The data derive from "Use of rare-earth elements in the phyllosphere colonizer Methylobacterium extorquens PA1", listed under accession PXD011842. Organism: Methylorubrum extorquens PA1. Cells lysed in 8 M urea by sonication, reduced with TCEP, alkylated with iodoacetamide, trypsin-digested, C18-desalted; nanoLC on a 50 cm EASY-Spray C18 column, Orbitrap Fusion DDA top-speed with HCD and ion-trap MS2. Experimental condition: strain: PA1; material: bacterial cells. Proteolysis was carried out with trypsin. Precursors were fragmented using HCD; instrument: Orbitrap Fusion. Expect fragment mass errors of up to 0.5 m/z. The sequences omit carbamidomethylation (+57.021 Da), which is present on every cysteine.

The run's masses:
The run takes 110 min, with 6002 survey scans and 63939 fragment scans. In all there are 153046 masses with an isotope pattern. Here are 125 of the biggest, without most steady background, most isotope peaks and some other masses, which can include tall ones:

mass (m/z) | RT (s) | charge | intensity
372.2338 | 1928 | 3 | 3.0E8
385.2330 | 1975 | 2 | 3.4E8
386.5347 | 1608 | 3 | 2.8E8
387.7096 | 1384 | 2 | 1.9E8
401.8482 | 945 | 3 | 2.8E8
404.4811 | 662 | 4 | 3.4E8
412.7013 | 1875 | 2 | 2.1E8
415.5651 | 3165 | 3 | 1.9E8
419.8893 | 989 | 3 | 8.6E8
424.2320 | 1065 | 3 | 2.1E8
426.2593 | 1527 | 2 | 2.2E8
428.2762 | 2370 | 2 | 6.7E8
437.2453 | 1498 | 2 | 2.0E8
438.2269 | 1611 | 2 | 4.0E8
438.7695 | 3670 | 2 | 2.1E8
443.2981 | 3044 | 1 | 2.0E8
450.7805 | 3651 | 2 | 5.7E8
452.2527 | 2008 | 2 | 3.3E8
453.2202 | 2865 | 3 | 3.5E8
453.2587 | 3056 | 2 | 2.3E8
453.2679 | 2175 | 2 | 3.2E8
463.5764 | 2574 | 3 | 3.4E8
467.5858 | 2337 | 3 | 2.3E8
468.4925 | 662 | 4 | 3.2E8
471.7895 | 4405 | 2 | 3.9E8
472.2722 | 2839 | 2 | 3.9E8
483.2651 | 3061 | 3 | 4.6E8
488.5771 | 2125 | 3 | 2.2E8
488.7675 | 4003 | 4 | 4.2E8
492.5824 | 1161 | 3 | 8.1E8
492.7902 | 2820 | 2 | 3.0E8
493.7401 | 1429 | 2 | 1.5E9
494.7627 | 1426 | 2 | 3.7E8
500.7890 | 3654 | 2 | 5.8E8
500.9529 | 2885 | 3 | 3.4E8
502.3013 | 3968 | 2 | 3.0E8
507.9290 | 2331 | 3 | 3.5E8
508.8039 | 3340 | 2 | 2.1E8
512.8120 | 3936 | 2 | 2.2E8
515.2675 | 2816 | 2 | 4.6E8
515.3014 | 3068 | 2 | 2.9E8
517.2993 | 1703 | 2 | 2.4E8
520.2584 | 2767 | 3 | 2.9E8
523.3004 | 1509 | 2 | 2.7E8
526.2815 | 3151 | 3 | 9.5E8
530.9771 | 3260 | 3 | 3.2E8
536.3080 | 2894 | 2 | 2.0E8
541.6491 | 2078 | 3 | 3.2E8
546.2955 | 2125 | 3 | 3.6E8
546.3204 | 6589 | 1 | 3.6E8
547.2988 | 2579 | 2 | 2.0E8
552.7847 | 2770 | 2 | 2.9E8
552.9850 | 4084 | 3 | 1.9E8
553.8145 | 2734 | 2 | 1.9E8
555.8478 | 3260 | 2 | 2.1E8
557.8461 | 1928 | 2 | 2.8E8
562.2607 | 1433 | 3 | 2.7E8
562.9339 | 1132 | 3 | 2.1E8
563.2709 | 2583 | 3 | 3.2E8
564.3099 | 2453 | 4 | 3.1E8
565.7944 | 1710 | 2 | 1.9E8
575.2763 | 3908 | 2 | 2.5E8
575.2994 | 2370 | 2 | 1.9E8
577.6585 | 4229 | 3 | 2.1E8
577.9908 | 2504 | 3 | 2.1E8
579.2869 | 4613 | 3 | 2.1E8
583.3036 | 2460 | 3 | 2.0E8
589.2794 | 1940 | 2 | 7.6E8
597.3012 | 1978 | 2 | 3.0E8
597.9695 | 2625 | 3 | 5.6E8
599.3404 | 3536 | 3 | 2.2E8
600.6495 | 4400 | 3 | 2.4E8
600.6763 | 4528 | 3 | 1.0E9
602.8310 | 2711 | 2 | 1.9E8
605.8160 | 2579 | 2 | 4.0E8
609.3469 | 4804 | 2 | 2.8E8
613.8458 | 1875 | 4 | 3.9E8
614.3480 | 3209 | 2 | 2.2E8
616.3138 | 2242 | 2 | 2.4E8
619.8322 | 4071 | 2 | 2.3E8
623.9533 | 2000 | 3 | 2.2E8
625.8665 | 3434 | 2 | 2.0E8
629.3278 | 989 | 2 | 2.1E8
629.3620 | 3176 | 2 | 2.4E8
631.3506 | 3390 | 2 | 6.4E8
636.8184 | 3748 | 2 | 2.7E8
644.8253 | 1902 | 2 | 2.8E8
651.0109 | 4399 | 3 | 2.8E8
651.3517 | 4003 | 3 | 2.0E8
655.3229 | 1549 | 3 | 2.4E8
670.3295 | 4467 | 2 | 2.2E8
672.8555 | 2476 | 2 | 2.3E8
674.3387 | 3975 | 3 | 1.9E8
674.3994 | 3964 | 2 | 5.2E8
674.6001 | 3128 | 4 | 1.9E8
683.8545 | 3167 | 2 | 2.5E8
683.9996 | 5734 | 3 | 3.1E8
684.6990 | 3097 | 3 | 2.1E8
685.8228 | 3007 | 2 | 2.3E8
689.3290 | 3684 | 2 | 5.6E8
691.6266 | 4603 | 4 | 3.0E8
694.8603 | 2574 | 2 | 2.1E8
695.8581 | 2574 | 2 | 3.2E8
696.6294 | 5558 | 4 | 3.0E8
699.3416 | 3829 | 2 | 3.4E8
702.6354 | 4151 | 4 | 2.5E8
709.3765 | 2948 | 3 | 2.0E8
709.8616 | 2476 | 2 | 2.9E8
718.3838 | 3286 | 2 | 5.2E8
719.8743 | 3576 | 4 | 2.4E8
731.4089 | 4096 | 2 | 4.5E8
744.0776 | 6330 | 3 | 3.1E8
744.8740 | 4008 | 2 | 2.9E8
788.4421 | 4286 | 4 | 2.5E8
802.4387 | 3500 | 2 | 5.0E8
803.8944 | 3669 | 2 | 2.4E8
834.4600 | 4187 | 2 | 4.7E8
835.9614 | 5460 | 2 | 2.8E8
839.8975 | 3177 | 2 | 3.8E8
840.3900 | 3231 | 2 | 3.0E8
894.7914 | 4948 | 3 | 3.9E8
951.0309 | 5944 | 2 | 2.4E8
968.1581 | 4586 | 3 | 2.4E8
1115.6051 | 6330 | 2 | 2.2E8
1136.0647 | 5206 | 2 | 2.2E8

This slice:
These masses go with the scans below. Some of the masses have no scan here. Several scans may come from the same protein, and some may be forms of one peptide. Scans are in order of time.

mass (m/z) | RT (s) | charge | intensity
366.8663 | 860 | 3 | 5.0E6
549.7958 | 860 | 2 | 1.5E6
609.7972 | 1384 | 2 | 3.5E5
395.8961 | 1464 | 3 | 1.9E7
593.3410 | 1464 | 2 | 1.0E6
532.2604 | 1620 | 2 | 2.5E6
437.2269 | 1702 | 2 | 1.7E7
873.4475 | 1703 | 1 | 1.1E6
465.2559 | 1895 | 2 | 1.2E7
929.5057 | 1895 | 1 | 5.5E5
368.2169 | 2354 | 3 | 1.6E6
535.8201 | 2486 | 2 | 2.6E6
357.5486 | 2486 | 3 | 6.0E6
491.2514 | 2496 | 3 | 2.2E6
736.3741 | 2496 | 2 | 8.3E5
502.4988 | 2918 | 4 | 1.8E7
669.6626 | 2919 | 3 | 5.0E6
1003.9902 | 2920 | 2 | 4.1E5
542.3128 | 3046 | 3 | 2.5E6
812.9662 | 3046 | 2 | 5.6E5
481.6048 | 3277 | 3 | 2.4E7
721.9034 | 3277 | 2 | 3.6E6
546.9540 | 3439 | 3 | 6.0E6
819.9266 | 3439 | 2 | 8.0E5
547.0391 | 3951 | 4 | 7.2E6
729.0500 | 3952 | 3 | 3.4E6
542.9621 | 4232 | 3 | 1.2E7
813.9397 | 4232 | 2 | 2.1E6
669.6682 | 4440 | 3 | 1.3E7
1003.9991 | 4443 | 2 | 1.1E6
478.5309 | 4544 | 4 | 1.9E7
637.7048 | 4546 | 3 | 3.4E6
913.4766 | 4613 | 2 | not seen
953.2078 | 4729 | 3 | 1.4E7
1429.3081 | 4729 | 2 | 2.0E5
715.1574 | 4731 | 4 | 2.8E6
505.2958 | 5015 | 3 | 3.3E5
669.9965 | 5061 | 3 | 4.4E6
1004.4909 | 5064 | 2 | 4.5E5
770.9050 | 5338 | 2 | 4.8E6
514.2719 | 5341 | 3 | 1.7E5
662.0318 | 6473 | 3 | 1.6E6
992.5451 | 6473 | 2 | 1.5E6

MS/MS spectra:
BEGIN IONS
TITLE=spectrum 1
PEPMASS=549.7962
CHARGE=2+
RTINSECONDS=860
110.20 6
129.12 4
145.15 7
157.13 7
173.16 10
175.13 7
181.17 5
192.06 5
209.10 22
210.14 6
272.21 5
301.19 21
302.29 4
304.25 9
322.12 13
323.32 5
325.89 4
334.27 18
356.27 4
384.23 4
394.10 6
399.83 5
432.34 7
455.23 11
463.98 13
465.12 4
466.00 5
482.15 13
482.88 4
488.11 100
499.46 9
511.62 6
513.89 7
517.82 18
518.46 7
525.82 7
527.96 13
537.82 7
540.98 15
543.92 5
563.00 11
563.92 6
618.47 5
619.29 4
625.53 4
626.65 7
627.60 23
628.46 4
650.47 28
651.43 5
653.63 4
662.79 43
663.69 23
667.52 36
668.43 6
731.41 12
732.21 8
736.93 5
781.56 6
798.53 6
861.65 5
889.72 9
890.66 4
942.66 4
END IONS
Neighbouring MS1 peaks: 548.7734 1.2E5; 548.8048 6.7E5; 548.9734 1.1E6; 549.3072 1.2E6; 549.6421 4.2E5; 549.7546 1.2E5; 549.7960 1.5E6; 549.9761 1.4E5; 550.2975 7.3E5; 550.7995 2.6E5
Peak labels: 667.52 y6 | 650.47 y6-NH3 | 301.19 b3 | 334.27 y6^2 | 540.98 parent-H2O^2 | 463.98 y8^2 | 173.16 b2 | 499.46 y4 or y9^2 | 175.13 y1 | 157.13 y1-H2O | 145.15 a2 | 432.34 b4 | 668.43 y6 iso1 | 798.53 y7 | 781.56 y7-NH3 | 399.83 y7^2 | 272.21 y2 | 651.43 y6-NH3 iso1
Candidate: TAQMPAARPR (99%)
Protein: phosphoserine transaminase (BK022_21520, A0A1S1P3F0, Methylorubrum extorquens)

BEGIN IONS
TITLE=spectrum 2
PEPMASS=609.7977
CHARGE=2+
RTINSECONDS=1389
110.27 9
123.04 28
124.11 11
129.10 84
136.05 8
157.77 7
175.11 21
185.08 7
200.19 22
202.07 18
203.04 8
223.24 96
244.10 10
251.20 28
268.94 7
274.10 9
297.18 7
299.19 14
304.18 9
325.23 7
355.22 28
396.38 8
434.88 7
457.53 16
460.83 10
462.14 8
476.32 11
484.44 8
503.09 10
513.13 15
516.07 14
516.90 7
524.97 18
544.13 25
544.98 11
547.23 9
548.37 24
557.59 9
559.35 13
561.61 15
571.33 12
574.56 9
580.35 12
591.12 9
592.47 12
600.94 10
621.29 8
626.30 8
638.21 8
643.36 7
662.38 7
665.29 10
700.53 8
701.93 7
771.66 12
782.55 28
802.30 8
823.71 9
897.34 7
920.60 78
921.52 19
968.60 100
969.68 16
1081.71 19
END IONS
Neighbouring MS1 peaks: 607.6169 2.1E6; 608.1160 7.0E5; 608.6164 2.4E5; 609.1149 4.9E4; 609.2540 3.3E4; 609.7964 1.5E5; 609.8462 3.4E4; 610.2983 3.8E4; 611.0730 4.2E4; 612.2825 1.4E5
Peak labels: 968.60 y10 | 223.24 a2 | 251.20 b2 | 782.55 y8 | 175.11 y1 | 1081.71 y11 | 969.68 y10 iso1 | 476.32 b5-H2O | 600.94 parent-H2O^2 | 897.34 y9
Candidate: HIADGTFGSTGR (90%)
Protein: Helicase domain protein (Mchl_4857, B7KSF4, Methylorubrum extorquens)

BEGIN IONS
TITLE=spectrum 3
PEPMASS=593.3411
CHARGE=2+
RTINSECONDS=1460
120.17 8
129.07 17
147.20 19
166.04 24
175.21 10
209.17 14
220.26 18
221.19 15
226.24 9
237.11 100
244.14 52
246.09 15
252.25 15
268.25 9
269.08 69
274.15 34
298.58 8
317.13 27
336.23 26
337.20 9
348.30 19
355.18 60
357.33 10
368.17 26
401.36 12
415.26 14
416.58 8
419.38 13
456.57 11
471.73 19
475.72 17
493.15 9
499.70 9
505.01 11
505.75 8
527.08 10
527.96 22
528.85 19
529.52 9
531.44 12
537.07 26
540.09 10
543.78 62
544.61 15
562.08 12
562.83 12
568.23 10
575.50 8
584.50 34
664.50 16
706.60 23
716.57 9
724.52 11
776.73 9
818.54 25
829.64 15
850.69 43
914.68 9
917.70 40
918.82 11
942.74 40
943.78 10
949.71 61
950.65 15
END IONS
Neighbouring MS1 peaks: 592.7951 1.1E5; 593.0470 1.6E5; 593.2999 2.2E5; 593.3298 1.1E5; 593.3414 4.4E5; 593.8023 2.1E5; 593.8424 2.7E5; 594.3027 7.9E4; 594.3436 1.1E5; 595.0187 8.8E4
Peak labels: 237.11 b2 | 543.78 y10^2 | 949.71 y9 | 244.14 y2 | 850.69 y8 | 942.74 b9 | 584.50 parent-H2O^2 | 336.23 b3 | 147.20 y1 | 664.50 y6 | 829.64 b8 | 950.65 y9 iso1 | 209.17 a2 | 357.33 y3 | 943.78 b9 iso1 | 716.57 b7 | 226.24 y2-H2O
Candidate: VHVGEHGILPK (99%)
Protein: phosphoserine transaminase (BK022_21520, A0A1S1P3F0, Methylorubrum extorquens)

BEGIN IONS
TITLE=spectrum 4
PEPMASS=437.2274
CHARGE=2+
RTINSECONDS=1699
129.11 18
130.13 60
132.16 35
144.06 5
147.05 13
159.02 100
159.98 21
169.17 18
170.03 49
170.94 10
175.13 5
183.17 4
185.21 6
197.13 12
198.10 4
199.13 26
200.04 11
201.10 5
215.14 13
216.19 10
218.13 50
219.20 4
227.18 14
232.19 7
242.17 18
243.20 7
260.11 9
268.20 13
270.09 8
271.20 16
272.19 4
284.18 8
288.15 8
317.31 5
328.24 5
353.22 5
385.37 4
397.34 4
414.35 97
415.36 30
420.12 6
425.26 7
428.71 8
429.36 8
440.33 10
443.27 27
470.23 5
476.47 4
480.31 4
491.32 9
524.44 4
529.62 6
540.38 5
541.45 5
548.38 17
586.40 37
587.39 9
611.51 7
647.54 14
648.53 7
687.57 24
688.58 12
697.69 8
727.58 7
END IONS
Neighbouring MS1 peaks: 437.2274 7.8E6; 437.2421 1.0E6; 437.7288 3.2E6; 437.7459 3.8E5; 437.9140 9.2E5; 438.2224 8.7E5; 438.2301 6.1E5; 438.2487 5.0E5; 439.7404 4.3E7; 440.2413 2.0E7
Peak labels: 414.35 y4 | 130.13 y1-NH3 | 218.13 y2 | 586.40 y6 | 415.36 y4 iso1 | 687.57 y7 | 129.11 y1-H2O | 147.05 y1 | 688.58 y7 iso1 | 587.39 y6 iso1 | 260.11 a2 | 288.15 b2 | 270.09 b2-H2O | 727.58 b7 | 397.34 y4-NH3
Candidate: WTGDPVAK (99%)
Protein: Helicase domain protein (Mchl_4857, B7KSF4, Methylorubrum extorquens)

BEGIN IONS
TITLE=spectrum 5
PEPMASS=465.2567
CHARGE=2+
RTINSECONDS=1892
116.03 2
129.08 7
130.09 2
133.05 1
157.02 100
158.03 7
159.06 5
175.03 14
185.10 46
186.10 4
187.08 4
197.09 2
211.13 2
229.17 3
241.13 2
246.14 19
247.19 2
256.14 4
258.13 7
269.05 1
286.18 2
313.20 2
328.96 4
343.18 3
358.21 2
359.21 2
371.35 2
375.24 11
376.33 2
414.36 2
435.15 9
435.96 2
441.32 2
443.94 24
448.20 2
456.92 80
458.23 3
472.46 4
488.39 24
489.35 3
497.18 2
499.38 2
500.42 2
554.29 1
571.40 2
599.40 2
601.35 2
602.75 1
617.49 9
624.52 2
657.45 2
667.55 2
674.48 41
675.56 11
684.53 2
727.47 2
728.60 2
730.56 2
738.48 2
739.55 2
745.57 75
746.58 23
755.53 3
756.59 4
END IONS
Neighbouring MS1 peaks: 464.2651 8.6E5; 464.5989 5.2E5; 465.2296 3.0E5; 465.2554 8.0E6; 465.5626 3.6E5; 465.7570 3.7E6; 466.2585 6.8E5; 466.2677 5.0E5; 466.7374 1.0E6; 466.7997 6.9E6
Peak labels: 157.02 a2 or y1-H2O | 745.57 y7 | 185.10 b2 | 674.48 y6 | 488.39 y4 | 746.58 y7 iso1 | 246.14 y2 | 175.03 y1 | 675.56 y6 iso1 | 375.24 y3 | 617.49 y5 | 256.14 b3 | 489.35 y4 iso1 | 755.53 b8 | 229.17 y2-NH3 | 599.40 y5-H2O | 376.33 y3 iso1
Candidate: ALAGEIEAR (99%)
Protein: Helicase domain protein (Mchl_4857, B7KSF4, Methylorubrum extorquens)

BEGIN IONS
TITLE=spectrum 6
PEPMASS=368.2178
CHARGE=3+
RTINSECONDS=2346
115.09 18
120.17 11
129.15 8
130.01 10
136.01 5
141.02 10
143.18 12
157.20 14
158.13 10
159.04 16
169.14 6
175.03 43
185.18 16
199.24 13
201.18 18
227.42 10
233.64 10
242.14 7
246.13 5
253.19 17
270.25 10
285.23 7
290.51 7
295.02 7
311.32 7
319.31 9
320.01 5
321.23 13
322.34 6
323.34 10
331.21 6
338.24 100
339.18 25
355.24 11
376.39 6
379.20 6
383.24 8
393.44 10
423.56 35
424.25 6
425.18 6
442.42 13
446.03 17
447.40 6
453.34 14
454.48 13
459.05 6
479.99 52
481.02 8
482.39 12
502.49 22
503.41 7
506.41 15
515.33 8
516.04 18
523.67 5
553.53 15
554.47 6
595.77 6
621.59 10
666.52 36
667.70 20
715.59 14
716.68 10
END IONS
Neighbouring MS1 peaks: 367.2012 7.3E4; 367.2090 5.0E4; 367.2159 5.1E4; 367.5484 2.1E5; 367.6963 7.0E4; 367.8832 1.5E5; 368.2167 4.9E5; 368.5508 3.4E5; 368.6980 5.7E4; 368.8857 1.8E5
Peak labels: 338.24 y2 | 175.03 y1 | 502.49 y8^2 | 446.03 y7^2 | 185.18 a2 or b3^2 | 453.34 y3 | 157.20 y1-H2O | 321.23 y2-NH3 | 482.39 b4 | 383.24 b7^2 | 290.51 b5^2 | 311.32 y5^2 | 136.01 immonium Y
Candidate: VLRIPADYR (99%)
Protein: phosphoserine transaminase (BK022_21520, A0A1S1P3F0, Methylorubrum extorquens)

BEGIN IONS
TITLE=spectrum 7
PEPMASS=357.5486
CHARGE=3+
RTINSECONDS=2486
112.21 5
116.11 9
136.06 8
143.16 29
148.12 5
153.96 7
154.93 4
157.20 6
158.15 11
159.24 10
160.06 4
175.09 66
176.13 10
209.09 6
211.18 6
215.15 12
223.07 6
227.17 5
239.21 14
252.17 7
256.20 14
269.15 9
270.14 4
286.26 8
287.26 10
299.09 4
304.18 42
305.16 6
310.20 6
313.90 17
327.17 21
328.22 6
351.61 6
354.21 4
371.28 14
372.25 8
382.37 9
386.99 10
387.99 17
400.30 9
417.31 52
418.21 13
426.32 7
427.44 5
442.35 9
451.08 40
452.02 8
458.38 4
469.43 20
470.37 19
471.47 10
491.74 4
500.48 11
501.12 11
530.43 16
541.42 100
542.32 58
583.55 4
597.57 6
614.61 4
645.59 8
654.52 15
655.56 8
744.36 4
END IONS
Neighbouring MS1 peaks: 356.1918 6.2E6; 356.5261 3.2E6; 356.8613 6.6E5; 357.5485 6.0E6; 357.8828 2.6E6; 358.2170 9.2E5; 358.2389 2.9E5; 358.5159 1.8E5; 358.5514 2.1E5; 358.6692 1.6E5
Peak labels: 541.42 b5 | 175.09 y1 | 417.31 y3 | 304.18 y2 | 451.08 y7^2 | 143.16 a2 | 327.17 b3 | 530.43 y4 | 654.52 b6 | 418.21 y3 iso1 | 500.48 y8^2 | 158.15 y1-NH3 | 287.26 y2-NH3 | 400.30 y3-NH3 | 286.26 y2-H2O | 645.59 y5 | 426.32 b4 | 310.20 b3-NH3 | 157.20 y1-H2O | 744.36 y6
Candidate: AVRVDILER (99%)
Protein: Helicase domain protein (Mchl_4857, B7KSF4, Methylorubrum extorquens)

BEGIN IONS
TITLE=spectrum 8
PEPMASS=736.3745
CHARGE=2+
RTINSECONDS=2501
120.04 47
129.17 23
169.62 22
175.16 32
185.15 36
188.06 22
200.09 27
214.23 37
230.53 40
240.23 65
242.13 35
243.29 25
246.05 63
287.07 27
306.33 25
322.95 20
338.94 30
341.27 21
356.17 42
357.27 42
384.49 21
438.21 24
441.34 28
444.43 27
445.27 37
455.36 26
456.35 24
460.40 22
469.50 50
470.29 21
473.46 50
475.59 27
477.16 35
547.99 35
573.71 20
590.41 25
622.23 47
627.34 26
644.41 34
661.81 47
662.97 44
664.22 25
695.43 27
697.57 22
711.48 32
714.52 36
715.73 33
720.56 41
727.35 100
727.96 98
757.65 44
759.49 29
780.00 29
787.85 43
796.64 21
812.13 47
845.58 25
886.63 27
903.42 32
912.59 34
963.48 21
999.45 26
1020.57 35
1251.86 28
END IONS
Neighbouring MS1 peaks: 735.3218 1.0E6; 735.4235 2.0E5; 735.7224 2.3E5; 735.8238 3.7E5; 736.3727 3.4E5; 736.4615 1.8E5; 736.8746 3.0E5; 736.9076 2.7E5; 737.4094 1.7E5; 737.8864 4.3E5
Peak labels: 727.35 parent-H2O^2 | 473.46 b5 | 622.23 y11^2 | 757.65 y6 | 357.27 b4-NH3 | 644.41 y5 | 175.16 y1 | 287.07 b3 | 886.63 y7 | 455.36 b5-H2O | 697.57 b7-H2O
Candidate: DNGSVIEIEDPKR (99%)
Protein: Uncharacterized protein (Mchl_4376, B7KN35, Methylorubrum extorquens)

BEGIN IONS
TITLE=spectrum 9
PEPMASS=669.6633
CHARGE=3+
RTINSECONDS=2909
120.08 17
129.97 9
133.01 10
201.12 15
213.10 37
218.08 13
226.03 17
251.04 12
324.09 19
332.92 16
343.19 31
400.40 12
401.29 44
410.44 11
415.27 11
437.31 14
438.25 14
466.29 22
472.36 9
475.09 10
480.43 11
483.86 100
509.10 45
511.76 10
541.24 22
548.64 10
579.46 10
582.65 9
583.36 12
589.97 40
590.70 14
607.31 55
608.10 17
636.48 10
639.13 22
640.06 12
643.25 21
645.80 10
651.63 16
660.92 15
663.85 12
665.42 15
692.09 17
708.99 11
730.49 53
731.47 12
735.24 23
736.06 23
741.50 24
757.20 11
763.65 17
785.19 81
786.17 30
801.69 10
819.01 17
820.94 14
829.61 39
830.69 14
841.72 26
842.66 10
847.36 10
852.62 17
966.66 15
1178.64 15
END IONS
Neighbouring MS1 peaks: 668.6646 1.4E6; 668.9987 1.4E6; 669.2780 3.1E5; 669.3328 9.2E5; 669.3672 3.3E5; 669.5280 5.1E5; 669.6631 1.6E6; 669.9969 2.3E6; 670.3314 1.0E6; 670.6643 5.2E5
Peak labels: 483.86 y9^2 | 730.49 b6 | 589.97 y11^2 | 829.61 b7 | 741.50 y7 | 466.29 y4-H2O | 541.24 y5 or y10^2 | 120.08 immonium F | 1178.64 y11 | 966.66 y9 | 201.12 y2-NH3 | 830.69 b7 iso1 | 437.31 b4-H2O | 218.08 y2 | 731.47 b6 iso1 | 663.85 parent-H2O^3 | 583.36 b5 | 415.27 b7^2
Candidate: LHGFQFVPDPQAEGHEAK (99%)
Protein: Helicase domain protein (Mchl_4857, B7KSF4, Methylorubrum extorquens)

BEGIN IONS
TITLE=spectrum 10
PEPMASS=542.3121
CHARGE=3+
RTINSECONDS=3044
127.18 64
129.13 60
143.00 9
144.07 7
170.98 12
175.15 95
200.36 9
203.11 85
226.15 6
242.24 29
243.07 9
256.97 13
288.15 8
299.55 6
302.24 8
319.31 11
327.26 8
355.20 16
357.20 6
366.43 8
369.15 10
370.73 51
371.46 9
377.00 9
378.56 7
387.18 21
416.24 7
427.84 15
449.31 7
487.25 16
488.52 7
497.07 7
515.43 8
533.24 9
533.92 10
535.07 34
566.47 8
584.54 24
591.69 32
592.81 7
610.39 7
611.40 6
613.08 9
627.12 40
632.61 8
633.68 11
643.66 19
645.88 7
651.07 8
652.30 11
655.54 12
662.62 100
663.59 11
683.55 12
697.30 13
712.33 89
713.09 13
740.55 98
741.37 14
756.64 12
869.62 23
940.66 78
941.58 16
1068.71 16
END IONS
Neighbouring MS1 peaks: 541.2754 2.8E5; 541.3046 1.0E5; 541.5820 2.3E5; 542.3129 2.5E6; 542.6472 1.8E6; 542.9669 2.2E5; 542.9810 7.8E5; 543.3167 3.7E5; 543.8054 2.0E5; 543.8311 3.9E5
Peak labels: 662.62 y13^2 | 740.55 y7 | 175.15 y1 or a2 | 712.33 y14^2 | 203.11 b2 | 940.66 y9 | 627.12 y12^2 | 535.07 y10^2 | 591.69 y11^2 | 869.62 y8 | 387.18 y3 | 643.66 y6 | 1068.71 y10 | 941.58 y9 iso1 | 355.20 b4-H2O | 741.37 y7 iso1 | 756.64 b8 | 288.15 y2 | 515.43 y4 | 302.24 b3 | 416.24 a5 | 357.20 y10^3
Candidate: AMVAALKAEPGAQVLR (99%)
Protein: Uncharacterized protein (Mchl_4376, B7KN35, Methylorubrum extorquens)

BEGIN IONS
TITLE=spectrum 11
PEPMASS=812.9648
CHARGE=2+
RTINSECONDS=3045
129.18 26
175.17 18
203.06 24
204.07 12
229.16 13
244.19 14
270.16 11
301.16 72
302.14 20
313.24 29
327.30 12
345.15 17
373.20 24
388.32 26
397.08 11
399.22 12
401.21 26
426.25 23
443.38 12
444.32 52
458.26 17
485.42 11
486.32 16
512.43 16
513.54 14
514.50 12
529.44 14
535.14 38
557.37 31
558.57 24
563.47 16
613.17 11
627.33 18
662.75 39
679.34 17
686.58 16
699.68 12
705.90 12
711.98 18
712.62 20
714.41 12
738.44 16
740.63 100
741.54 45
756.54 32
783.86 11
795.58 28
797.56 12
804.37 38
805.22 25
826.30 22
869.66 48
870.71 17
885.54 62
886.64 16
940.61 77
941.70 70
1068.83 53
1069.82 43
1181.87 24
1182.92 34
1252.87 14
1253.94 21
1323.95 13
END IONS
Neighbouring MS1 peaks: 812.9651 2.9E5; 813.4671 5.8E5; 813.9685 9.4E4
Same neutral mass as scan 10, at another charge and at about the same time. The peaks in common include that scan's b8, y7, y8, y9, y10, y10^2, y13^2 and y14^2.
Peak labels: 740.63 y7 | 940.61 y9 | 885.54 b9 | 1068.83 y10 | 444.32 b5 | 869.66 y8 | 741.54 y7 iso1 | 1069.82 y10 iso1 | 662.75 y13^2 | 535.14 y10^2 | 804.37 parent-H2O^2 | 756.54 b8 | 557.37 b6 | 373.20 b4 | 1181.87 y11 | 203.06 b2 | 426.25 b5-H2O | 711.98 y14^2 | 175.17 y1 or a2 | 345.15 a4 | 870.71 y8 iso1 | 738.44 b8-H2O | 886.64 b9 iso1 | 529.44 a6 | 1252.87 y12 | 1323.95 y13
Candidate: AMVAALKAEPGAQVLR (99%)
Protein: Uncharacterized protein (Mchl_4376, B7KN35, Methylorubrum extorquens)

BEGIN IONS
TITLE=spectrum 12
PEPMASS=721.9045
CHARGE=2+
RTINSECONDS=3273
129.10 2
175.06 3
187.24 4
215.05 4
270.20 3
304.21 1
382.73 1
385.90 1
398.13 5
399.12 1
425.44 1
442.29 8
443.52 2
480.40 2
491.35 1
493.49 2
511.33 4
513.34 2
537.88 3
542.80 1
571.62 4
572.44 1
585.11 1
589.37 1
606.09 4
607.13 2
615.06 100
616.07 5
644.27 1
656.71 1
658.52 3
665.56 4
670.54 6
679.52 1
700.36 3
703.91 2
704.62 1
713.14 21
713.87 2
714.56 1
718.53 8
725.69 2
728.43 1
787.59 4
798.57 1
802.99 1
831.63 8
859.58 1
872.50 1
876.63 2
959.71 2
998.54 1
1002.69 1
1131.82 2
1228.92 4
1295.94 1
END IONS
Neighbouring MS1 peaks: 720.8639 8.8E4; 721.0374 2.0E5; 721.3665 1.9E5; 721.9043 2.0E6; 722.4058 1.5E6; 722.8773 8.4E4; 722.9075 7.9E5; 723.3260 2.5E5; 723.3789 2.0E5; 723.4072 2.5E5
Peak labels: 615.06 y11^2 | 713.14 parent-H2O^2 | 442.29 y4 | 718.53 y6 | 831.63 y7 | 1228.92 y11 | 665.56 y12^2 | 606.09 y11-H2O^2 | 187.24 a2 | 215.05 b2 | 571.62 y5 | 175.06 y1 | 537.88 y9^2 | 270.20 y2-H2O | 700.36 y6-H2O | 572.44 y5 iso1
Candidate: LTPGDKLFEPGIR (99%)
Protein: Helicase domain protein (Mchl_4857, B7KSF4, Methylorubrum extorquens)

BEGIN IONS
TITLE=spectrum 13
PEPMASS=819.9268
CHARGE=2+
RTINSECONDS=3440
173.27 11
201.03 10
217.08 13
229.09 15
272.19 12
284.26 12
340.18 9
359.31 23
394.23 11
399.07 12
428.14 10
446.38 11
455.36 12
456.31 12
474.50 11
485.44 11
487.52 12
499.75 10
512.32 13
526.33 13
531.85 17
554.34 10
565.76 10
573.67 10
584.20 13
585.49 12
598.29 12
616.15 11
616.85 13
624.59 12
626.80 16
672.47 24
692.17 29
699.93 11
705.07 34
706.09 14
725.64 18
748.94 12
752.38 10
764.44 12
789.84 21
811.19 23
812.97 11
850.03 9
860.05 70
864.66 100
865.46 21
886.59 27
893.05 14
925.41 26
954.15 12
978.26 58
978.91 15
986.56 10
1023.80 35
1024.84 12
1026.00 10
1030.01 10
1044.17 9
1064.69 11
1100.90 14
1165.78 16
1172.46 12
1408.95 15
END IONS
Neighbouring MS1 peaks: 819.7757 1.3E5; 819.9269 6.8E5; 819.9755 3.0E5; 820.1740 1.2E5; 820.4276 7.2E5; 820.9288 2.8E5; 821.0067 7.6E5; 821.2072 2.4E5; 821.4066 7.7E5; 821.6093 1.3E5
Peak labels: 1023.80 y9 | 705.07 y14^2 | 886.59 y8 | 811.19 parent-H2O^2 | 359.31 y3 | 1165.78 y11 | 1408.95 y14 | 272.19 y2 | 455.36 y4-NH3 | 598.29 b7-H2O | 585.49 y5 | 1024.84 y9 iso1 | 446.38 a5
Candidate: VMGGEAAHGMLILSPR (99%)
Protein: phosphoserine transaminase (BK022_21520, A0A1S1P3F0, Methylorubrum extorquens)

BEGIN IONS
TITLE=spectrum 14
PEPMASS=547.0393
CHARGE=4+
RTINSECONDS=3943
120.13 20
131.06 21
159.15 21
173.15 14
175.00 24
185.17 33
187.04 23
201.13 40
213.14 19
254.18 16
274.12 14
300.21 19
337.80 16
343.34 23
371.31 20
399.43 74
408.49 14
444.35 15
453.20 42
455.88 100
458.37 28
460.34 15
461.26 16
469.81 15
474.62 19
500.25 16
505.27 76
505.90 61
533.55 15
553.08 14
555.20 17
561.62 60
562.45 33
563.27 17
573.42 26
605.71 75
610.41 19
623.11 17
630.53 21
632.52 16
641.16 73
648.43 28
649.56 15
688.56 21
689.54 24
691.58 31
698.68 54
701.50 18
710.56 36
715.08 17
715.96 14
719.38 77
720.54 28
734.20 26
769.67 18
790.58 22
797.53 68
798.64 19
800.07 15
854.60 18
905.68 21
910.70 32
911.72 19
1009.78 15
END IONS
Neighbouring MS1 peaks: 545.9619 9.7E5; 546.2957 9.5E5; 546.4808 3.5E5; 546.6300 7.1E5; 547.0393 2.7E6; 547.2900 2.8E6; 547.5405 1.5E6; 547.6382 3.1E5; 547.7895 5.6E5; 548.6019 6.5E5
Peak labels: 455.88 y8^2 | 719.38 b7 | 605.71 y11^2 | 399.43 y7^2 | 641.16 y12^2 | 797.53 y7 | 561.62 y10^2 or b5 | 698.68 y13^2 | 453.20 b9^2 | 710.56 y6 | 910.70 y8 | 458.37 y4 | 648.43 b6 | 720.54 b7 iso1 | 734.20 y14^2 | 573.42 y5 | 187.04 b2 | 343.34 b3 | 790.58 b8 | 905.68 b9 | 159.15 a2 | 120.13 immonium F | 911.72 y8 iso1 | 798.64 y7 iso1 | 769.67 y15^2 | 701.50 b7-H2O | 649.56 b6 iso1 | 1009.78 y9
Candidate: ADRFASAADASLVLSHDGIIR (99%)
Protein: Helicase domain protein (Mchl_4857, B7KSF4, Methylorubrum extorquens)

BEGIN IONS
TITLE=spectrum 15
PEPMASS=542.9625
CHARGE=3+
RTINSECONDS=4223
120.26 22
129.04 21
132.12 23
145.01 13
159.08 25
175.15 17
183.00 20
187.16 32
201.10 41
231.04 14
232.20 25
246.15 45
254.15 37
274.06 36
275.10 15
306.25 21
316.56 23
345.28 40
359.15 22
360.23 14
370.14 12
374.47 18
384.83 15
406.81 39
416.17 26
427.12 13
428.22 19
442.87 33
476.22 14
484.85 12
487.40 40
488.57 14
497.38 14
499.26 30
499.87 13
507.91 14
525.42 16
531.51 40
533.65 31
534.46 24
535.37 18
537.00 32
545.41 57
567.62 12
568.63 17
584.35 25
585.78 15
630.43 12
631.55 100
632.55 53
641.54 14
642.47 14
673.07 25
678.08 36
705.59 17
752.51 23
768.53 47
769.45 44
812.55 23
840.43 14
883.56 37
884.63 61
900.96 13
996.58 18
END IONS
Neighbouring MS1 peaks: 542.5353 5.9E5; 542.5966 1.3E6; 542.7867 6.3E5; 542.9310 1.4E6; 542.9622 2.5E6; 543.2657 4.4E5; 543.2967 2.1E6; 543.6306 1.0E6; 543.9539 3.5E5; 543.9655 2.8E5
Peak labels: 631.55 y7 | 632.55 y7 iso1 | 345.28 y3 | 487.40 y5 | 406.81 b7^2 | 254.15 b2 | 883.56 b8 | 537.00 parent-H2O^3 | 499.26 b9^2 | 416.17 y4 | 232.20 y2 | 584.35 b5 | 159.08 immonium W | 812.55 b7 | 996.58 b9 | 175.15 y1 | 488.57 y5 iso1 | 497.38 b4
Candidate: RPGWSLDALSGAALGR (99%)
Protein: phosphoserine transaminase (BK022_21520, A0A1S1P3F0, Methylorubrum extorquens)

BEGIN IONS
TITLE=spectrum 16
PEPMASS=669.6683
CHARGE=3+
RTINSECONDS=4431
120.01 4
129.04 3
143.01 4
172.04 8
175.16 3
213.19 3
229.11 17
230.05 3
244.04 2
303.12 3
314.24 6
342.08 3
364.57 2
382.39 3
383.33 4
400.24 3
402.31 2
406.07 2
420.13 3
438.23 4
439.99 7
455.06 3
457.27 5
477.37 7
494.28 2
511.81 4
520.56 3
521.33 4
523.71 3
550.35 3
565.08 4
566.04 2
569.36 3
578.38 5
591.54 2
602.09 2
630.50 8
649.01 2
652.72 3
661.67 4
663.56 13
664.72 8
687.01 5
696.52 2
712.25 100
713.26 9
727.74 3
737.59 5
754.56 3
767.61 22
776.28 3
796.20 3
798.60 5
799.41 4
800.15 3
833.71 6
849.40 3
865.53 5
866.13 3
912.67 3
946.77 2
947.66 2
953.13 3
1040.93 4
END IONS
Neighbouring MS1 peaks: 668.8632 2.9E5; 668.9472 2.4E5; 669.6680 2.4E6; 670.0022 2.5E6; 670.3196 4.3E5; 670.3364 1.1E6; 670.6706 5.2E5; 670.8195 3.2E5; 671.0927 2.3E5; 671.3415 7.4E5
Peak labels: 712.25 y14^2 | 229.11 b3 | 663.56 y13^2 | 172.04 b2 | 477.37 y5 | 833.71 y16^2 | 798.60 y8 | 578.38 y11^2 | 457.27 b5 | 175.16 y1
Candidate: NGGLDQPGLDEIAHLASSGR (99%)
Protein: Helicase domain protein (Mchl_4857, B7KSF4, Methylorubrum extorquens)

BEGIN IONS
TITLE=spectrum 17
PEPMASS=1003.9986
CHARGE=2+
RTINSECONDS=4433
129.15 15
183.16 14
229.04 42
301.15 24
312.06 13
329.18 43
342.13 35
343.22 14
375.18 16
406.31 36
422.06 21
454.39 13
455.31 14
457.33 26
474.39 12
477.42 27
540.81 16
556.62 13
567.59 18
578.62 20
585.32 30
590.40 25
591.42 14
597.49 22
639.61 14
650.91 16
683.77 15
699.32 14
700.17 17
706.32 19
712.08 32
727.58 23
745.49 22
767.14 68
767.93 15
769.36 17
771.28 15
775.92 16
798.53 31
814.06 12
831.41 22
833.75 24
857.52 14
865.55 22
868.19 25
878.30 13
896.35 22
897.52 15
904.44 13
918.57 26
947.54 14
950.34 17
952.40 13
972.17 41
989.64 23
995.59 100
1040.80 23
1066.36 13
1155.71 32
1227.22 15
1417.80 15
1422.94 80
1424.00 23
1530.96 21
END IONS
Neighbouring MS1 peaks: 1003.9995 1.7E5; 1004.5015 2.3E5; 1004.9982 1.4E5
Same neutral mass as scan 16, at another charge and at about the same time. The peaks in common include scan 16's b3, b5, y5, y8, y11^2, y14^2 and y16^2.
Peak labels: 1422.94 y14 | 767.14 y15-H2O^2 | 229.04 b3 | 406.31 y4 | 342.13 b4 | 1155.71 y11 | 712.08 y14^2 | 798.53 y8 | 585.32 b6 | 477.42 y5 | 918.57 y18^2 | 457.33 b5 | 590.40 y6 | 833.75 y16^2 | 1424.00 y14 iso1 | 727.58 y7 | 1040.80 y10 | 1530.96 b15 | 578.62 y11^2 | 775.92 y15^2 | 1417.80 b14
Candidate: NGGLDQPGLDEIAHLASSGR (99%)
Protein: Helicase domain protein (Mchl_4857, B7KSF4, Methylorubrum extorquens)

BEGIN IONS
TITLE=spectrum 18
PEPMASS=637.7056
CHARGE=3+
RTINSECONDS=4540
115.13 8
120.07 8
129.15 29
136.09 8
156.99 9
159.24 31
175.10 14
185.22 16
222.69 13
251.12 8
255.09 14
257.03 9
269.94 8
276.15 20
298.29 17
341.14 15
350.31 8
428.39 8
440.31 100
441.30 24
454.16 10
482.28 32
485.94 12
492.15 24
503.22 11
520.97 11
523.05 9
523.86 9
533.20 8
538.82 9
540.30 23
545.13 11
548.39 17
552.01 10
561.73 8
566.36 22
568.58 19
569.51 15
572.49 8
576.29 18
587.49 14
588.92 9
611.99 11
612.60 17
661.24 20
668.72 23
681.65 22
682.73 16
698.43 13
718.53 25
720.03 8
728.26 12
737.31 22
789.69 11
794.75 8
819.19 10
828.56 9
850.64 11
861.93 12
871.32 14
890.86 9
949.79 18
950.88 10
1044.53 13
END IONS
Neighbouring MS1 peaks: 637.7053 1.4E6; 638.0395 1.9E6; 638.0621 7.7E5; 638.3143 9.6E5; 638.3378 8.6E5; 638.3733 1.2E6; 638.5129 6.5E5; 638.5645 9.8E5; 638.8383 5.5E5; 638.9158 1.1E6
Peak labels: 440.31 y4 | 482.28 y9^2 | 441.30 y4 iso1 | 668.72 y12^2 | 681.65 y6 | 737.31 y13^2 | 276.15 b3 | 568.58 y5 | 576.29 b5 | 175.10 y1 | 611.99 y11^2 | 523.86 b9^2 or b14^3 | 120.07 immonium F | 136.09 immonium Y | 794.75 y7
Candidate: FGAYHIFLPALLKPAPR (99%)
Protein: Helicase domain protein (Mchl_4857, B7KSF4, Methylorubrum extorquens)

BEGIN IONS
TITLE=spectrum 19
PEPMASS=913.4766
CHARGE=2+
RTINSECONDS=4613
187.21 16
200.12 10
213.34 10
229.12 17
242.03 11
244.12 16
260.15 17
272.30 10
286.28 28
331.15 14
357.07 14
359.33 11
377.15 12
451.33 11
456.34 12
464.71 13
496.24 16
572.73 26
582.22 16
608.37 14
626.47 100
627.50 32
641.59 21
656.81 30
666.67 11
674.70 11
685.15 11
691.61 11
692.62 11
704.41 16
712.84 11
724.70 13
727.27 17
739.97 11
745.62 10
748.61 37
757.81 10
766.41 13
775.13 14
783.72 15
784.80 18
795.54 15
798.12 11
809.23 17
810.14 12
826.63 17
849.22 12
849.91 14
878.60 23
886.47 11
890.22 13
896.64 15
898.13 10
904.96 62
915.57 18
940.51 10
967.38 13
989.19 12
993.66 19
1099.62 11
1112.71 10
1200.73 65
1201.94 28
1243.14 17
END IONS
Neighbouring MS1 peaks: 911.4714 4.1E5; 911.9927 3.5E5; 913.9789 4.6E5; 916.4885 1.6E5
Peak labels: 626.47 b5 | 1200.73 y12 | 904.96 parent-H2O^2 | 748.61 b14^2 | 627.50 b5 iso1 | 286.28 b2 | 260.15 y2 | 608.37 b5-H2O | 331.15 y3 | 849.22 y16^2 | 451.33 y9^2
Candidate: ERQPDPDSPFAALAALK (90%)
Protein: Helicase domain protein (Mchl_4857, B7KSF4, Methylorubrum extorquens)

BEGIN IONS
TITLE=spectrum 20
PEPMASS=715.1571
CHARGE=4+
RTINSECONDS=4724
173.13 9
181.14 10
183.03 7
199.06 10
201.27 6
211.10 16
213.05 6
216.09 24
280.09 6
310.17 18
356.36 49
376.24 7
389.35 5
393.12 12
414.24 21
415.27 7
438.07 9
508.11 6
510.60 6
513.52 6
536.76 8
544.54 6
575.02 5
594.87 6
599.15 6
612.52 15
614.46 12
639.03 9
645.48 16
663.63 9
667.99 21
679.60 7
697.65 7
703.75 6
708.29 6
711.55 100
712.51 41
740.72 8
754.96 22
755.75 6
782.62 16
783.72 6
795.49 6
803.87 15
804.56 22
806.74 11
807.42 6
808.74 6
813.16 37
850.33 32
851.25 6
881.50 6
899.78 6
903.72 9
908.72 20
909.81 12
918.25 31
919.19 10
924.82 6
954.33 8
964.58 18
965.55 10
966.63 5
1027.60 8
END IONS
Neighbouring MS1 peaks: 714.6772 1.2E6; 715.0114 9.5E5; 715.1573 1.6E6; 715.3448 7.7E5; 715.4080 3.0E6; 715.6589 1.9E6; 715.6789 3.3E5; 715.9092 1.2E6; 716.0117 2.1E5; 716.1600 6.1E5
Peak labels: 711.55 y7 | 356.36 y7^2 | 712.51 y7 iso1 | 813.16 b16^2 | 918.25 b18^2 | 414.24 y4 | 782.62 y8 | 614.46 y6 | 173.13 a2 | 415.27 y4 iso1 | 783.72 y8 iso1 | 201.27 b2 | 513.52 y5
Candidate: SLGYVAQNRPGPAITVPLVAAAPTVPAAR (90%)
Protein: Helicase domain protein (Mchl_4857, B7KSF4, Methylorubrum extorquens)

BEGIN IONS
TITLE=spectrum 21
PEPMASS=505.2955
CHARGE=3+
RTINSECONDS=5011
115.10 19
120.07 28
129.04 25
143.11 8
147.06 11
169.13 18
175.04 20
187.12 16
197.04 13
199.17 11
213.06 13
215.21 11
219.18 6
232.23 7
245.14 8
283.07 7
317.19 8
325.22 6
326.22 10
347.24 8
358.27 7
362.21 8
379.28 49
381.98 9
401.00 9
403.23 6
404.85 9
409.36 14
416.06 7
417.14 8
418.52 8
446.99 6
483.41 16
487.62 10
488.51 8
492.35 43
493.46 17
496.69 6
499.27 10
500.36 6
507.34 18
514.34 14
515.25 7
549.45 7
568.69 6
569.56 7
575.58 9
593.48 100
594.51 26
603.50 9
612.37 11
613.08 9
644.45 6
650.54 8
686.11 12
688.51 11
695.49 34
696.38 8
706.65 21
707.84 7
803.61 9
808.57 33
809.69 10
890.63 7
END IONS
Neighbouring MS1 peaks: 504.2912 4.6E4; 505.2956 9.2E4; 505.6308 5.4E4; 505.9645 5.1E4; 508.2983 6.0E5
Peak labels: 593.48 y5 | 379.28 y3 | 492.35 y4 | 695.49 b7 | 808.57 b8 | 120.07 immonium F | 594.51 y5 iso1 | 706.65 y6 | 493.46 y4 iso1 | 483.41 b5 | 688.51 y6-H2O | 215.21 y2-NH3 | 809.69 b8 iso1 | 404.85 b8^2 | 696.38 b7 iso1 | 707.84 y6 iso1 | 232.23 y2 | 568.69 b11^2
Candidate: TGKPVPDLLTLFGR (99%)
Protein: Heme NO-binding domain-containing protein (KEC54_25320, A0AAX3WFL9, Methylorubrum extorquens)

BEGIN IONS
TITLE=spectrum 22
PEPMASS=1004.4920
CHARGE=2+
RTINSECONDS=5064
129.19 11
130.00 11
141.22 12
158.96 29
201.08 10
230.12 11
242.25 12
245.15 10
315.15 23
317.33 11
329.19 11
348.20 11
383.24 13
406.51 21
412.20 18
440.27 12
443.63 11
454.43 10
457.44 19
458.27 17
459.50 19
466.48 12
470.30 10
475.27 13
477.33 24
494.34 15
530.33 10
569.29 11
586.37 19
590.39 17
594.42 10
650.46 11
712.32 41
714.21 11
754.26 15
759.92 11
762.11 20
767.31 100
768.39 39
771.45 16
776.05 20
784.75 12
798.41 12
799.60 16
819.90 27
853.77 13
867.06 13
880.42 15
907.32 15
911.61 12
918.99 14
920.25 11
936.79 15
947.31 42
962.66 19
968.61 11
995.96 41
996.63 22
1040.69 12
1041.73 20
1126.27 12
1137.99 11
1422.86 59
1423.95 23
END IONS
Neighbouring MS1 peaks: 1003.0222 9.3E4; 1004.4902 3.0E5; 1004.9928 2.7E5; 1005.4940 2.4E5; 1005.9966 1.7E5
Compared with scan 17, the neutral mass is about 0.99 Da heavier. The peaks in common include that scan's y5, y6, y8, y10, y14 and y15^2.
Peak labels: 1422.86 y14 | 947.31 y19^2 | 712.32 y14^2 or a8 | 995.96 parent-H2O^2 | 477.33 y5 | 1423.95 y14 iso1 | 776.05 y15^2 | 586.37 b6 | 590.39 y6 | 458.27 b5 | 798.41 y8 | 1040.69 y10 | 440.27 b5-H2O | 911.61 y9 | 230.12 b3 | 569.29 b6-NH3 | 968.61 b10
Candidate: N[+0.9840]GGLDQPGLDEIAHLASSGR (98%)
Protein: Helicase domain protein (Mchl_4857, B7KSF4, Methylorubrum extorquens)

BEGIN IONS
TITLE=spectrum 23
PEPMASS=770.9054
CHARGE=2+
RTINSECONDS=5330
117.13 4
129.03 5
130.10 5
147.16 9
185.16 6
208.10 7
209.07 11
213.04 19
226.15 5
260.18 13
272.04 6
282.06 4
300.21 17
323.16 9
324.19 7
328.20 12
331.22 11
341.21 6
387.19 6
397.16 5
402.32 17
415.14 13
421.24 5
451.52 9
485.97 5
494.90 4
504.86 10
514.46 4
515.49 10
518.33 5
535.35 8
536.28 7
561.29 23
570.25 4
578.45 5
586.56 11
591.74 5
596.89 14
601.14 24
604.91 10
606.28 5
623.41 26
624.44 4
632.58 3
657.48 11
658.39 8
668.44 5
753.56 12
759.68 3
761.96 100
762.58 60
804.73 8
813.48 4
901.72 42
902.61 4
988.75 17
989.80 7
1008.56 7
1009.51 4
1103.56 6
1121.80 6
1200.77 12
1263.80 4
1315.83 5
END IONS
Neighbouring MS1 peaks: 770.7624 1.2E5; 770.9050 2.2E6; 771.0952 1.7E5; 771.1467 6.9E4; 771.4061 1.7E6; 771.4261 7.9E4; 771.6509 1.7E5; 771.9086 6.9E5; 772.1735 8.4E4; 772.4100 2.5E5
Compared with scan 19, the neutral mass is about 285.14 Da lighter. The peaks in common include that scan's y2, y3, y9^2 and y12. Shifted by that mass: scan 19's b5 to 341.21 (b3 here).
Peak labels: 761.96 parent-H2O^2 | 901.72 y9 | 623.41 b6-NH3 | 601.14 y12^2 | 988.75 y10 | 402.32 y4 | 260.18 y2 | 1200.77 y12 | 586.56 y6 | 209.07 b2-NH3 | 657.48 y7 | 331.22 y3 | 515.49 y5 | 323.16 b3-H2O | 147.16 y1 | 451.52 y9^2 | 804.73 y8 | 535.35 b5-H2O | 989.80 y10 iso1 | 1008.56 b10-H2O | 208.10 b2-H2O | 1103.56 y11 | 341.21 b3 | 1315.83 y13 | 226.15 b2 | 421.24 b4-NH3 | 902.61 y9 iso1 | 624.44 b6-NH3 iso1 | 494.90 y10^2 | 1263.80 b13-H2O
Candidate: QPDPDSPFAALAALK (99%)
Protein: Helicase domain protein (Mchl_4857, B7KSF4, Methylorubrum extorquens)

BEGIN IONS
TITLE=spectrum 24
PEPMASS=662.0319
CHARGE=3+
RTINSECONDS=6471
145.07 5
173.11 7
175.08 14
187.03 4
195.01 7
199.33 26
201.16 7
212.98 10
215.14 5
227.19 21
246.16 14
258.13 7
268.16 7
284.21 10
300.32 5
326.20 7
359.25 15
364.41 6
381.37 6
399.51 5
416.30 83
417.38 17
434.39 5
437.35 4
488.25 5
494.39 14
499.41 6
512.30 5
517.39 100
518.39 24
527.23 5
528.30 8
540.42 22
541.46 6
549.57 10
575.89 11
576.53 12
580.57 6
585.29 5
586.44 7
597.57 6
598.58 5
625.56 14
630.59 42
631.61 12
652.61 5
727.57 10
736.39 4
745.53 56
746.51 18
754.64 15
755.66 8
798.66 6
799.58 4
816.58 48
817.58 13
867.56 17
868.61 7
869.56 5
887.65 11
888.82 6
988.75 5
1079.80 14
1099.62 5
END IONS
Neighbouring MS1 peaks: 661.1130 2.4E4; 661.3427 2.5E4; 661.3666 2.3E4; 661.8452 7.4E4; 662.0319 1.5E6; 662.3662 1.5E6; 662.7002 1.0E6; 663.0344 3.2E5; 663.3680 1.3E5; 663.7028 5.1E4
Peak labels: 517.39 y5 | 416.30 y4 | 745.53 y7 | 816.58 y8 | 630.59 y6 | 199.33 a2 | 518.39 y5 iso1 | 540.42 b10-H2O^2 | 227.19 b2 | 746.51 y7 iso1 | 417.38 y4 iso1 | 867.56 b8 | 754.64 b7 | 359.25 y3 | 246.16 y2 | 494.39 b5 | 175.08 y1 | 625.56 b6 | 817.58 y8 iso1 | 631.61 y6 iso1 | 575.89 b11-H2O^2 | 887.65 y9 | 727.57 y7-H2O | 284.21 b3 | 549.57 b10^2 | 755.66 b7 iso1 | 868.61 b8 iso1 | 888.82 y9 iso1 | 381.37 b4 | 988.75 y10 | 1099.62 y11-H2O | 736.39 b7-H2O
Candidate: LLGPLMEIETAADLTGLAR (99%)
Protein: Helicase domain protein (Mchl_4857, B7KSF4, Methylorubrum extorquens)

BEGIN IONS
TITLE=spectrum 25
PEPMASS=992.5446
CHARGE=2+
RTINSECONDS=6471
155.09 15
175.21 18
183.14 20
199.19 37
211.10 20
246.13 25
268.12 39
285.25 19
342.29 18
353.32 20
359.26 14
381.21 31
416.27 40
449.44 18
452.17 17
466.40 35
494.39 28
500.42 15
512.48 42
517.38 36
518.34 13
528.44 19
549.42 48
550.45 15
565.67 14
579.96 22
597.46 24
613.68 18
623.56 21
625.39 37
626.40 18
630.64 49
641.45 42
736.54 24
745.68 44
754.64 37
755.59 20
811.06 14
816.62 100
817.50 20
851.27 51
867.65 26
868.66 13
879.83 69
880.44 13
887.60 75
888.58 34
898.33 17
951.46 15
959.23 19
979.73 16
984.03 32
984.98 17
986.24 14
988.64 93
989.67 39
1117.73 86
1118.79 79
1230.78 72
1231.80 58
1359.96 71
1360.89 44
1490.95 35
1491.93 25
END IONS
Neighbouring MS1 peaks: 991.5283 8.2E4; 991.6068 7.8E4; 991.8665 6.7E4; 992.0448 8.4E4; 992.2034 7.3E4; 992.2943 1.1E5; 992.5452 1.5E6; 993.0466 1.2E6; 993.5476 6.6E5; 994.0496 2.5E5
Same neutral mass as scan 24, in a different charge state and at about the same time. Shared peaks include that scan's y3, y4, y5, y6, y7, y8, y9 and y10.
Peak labels: 816.62 y8 | 988.64 y10 | 1117.73 y11 | 887.60 y9 | 1230.78 y12 | 1359.96 y13 | 879.83 y17^2 | 1231.80 y12 iso1 | 851.27 y16^2 | 630.64 y6 | 1360.89 y13 iso1 | 745.68 y7 | 416.27 y4 | 989.67 y10 iso1 | 199.19 a2 | 754.64 b7 | 625.39 b6 | 517.38 y5 | 1490.95 y14 | 888.58 y9 iso1 | 984.03 parent-H2O^2 | 381.21 b4 | 494.39 b5 | 867.65 b8 | 1491.93 y14 iso1 | 246.13 y2 | 736.54 b7-H2O | 597.46 a6 | 353.32 a4 | 755.59 b7 iso1 | 817.50 y8 iso1 | 342.29 y3-NH3 | 626.40 b6 iso1 | 175.21 y1 | 500.42 y5-NH3 | 359.26 y3 | 868.66 b8 iso1 | 518.34 y5 iso1
Candidate: LLGPLMEIETAADLTGLAR (99%)
Protein: Helicase domain protein (Mchl_4857, B7KSF4, Methylorubrum extorquens)

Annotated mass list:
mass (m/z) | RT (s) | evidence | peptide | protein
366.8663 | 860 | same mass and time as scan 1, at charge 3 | TAQMPAARPR | phosphoserine transaminase (A0A1S1P3F0)
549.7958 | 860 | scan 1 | TAQMPAARPR | phosphoserine transaminase (A0A1S1P3F0)
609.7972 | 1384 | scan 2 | HIADGTFGSTGR | Helicase domain protein (B7KSF4)
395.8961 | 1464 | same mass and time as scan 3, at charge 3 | VHVGEHGILPK | phosphoserine transaminase (A0A1S1P3F0)
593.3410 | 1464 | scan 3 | VHVGEHGILPK | phosphoserine transaminase (A0A1S1P3F0)
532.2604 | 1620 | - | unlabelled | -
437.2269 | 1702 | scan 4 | WTGDPVAK | Helicase domain protein (B7KSF4)
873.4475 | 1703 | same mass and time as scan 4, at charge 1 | WTGDPVAK | Helicase domain protein (B7KSF4)
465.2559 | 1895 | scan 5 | ALAGEIEAR | Helicase domain protein (B7KSF4)
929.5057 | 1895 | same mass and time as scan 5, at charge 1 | ALAGEIEAR | Helicase domain protein (B7KSF4)
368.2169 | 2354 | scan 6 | VLRIPADYR | phosphoserine transaminase (A0A1S1P3F0)
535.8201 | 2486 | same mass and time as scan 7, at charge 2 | AVRVDILER | Helicase domain protein (B7KSF4)
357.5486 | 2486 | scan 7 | AVRVDILER | Helicase domain protein (B7KSF4)
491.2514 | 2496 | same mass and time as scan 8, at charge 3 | DNGSVIEIEDPKR | Uncharacterized protein (B7KN35)
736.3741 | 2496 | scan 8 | DNGSVIEIEDPKR | Uncharacterized protein (B7KN35)
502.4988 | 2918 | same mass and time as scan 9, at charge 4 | LHGFQFVPDPQAEGHEAK | Helicase domain protein (B7KSF4)
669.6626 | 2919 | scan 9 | LHGFQFVPDPQAEGHEAK | Helicase domain protein (B7KSF4)
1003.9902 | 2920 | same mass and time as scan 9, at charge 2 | LHGFQFVPDPQAEGHEAK | Helicase domain protein (B7KSF4)
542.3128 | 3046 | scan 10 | AMVAALKAEPGAQVLR | Uncharacterized protein (B7KN35)
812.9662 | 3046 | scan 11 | AMVAALKAEPGAQVLR | Uncharacterized protein (B7KN35)
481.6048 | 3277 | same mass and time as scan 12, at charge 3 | LTPGDKLFEPGIR | Helicase domain protein (B7KSF4)
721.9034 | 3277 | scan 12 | LTPGDKLFEPGIR | Helicase domain protein (B7KSF4)
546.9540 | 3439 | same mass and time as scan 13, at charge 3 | VMGGEAAHGMLILSPR | phosphoserine transaminase (A0A1S1P3F0)
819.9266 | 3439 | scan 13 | VMGGEAAHGMLILSPR | phosphoserine transaminase (A0A1S1P3F0)
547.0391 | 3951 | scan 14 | ADRFASAADASLVLSHDGIIR | Helicase domain protein (B7KSF4)
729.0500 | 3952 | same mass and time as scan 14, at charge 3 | ADRFASAADASLVLSHDGIIR | Helicase domain protein (B7KSF4)
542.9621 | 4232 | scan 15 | RPGWSLDALSGAALGR | phosphoserine transaminase (A0A1S1P3F0)
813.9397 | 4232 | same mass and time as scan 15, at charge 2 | RPGWSLDALSGAALGR | phosphoserine transaminase (A0A1S1P3F0)
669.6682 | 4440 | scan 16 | NGGLDQPGLDEIAHLASSGR | Helicase domain protein (B7KSF4)
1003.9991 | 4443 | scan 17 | NGGLDQPGLDEIAHLASSGR | Helicase domain protein (B7KSF4)
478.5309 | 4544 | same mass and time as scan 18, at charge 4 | FGAYHIFLPALLKPAPR | Helicase domain protein (B7KSF4)
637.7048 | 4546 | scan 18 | FGAYHIFLPALLKPAPR | Helicase domain protein (B7KSF4)
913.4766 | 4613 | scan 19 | ERQPDPDSPFAALAALK | Helicase domain protein (B7KSF4)
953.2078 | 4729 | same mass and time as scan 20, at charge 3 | SLGYVAQNRPGPAITVPLVAAAPTVPAAR | Helicase domain protein (B7KSF4)
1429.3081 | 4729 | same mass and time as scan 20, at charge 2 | SLGYVAQNRPGPAITVPLVAAAPTVPAAR | Helicase domain protein (B7KSF4)
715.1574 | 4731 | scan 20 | SLGYVAQNRPGPAITVPLVAAAPTVPAAR | Helicase domain protein (B7KSF4)
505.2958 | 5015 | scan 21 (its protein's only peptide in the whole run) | TGKPVPDLLTLFGR | Heme NO-binding domain-containing protein (A0AAX3WFL9) (rests on one peptide)
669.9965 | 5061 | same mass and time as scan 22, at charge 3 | N[+0.9840]GGLDQPGLDEIAHLASSGR | Helicase domain protein (B7KSF4)
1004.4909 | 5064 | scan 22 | N[+0.9840]GGLDQPGLDEIAHLASSGR | Helicase domain protein (B7KSF4)
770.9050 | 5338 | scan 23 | QPDPDSPFAALAALK | Helicase domain protein (B7KSF4)
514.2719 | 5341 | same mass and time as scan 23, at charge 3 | QPDPDSPFAALAALK | Helicase domain protein (B7KSF4)
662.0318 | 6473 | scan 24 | LLGPLMEIETAADLTGLAR | Helicase domain protein (B7KSF4)
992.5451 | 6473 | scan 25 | LLGPLMEIETAADLTGLAR | Helicase domain protein (B7KSF4)

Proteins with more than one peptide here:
- Scans 1, 3, 6, 13 and 15: 5 peptides of phosphoserine transaminase (BK022_21520, A0A1S1P3F0, Methylorubrum extorquens). These scans cover residues 2-11, 23-38, 59-67, 118-128 and 194-209 of its 391 residues.
- Scans 2, 4, 5, 7, 9, 12, 14, 16, 17, 18, 19, 20, 22, 23, 24 and 25: 13 peptides of Helicase domain protein (Mchl_4857, B7KSF4, Methylorubrum extorquens). These scans cover residues 273-284, 514-531, 540-590, 620-638, 678-694, 705-724, 750-758, 811-839 and 1110-1126 of its 1136 residues.
- Scans 8, 10 and 11: 2 peptides of Uncharacterized protein (Mchl_4376, B7KN35, Methylorubrum extorquens). These scans cover residues 36-64 of its 128 residues.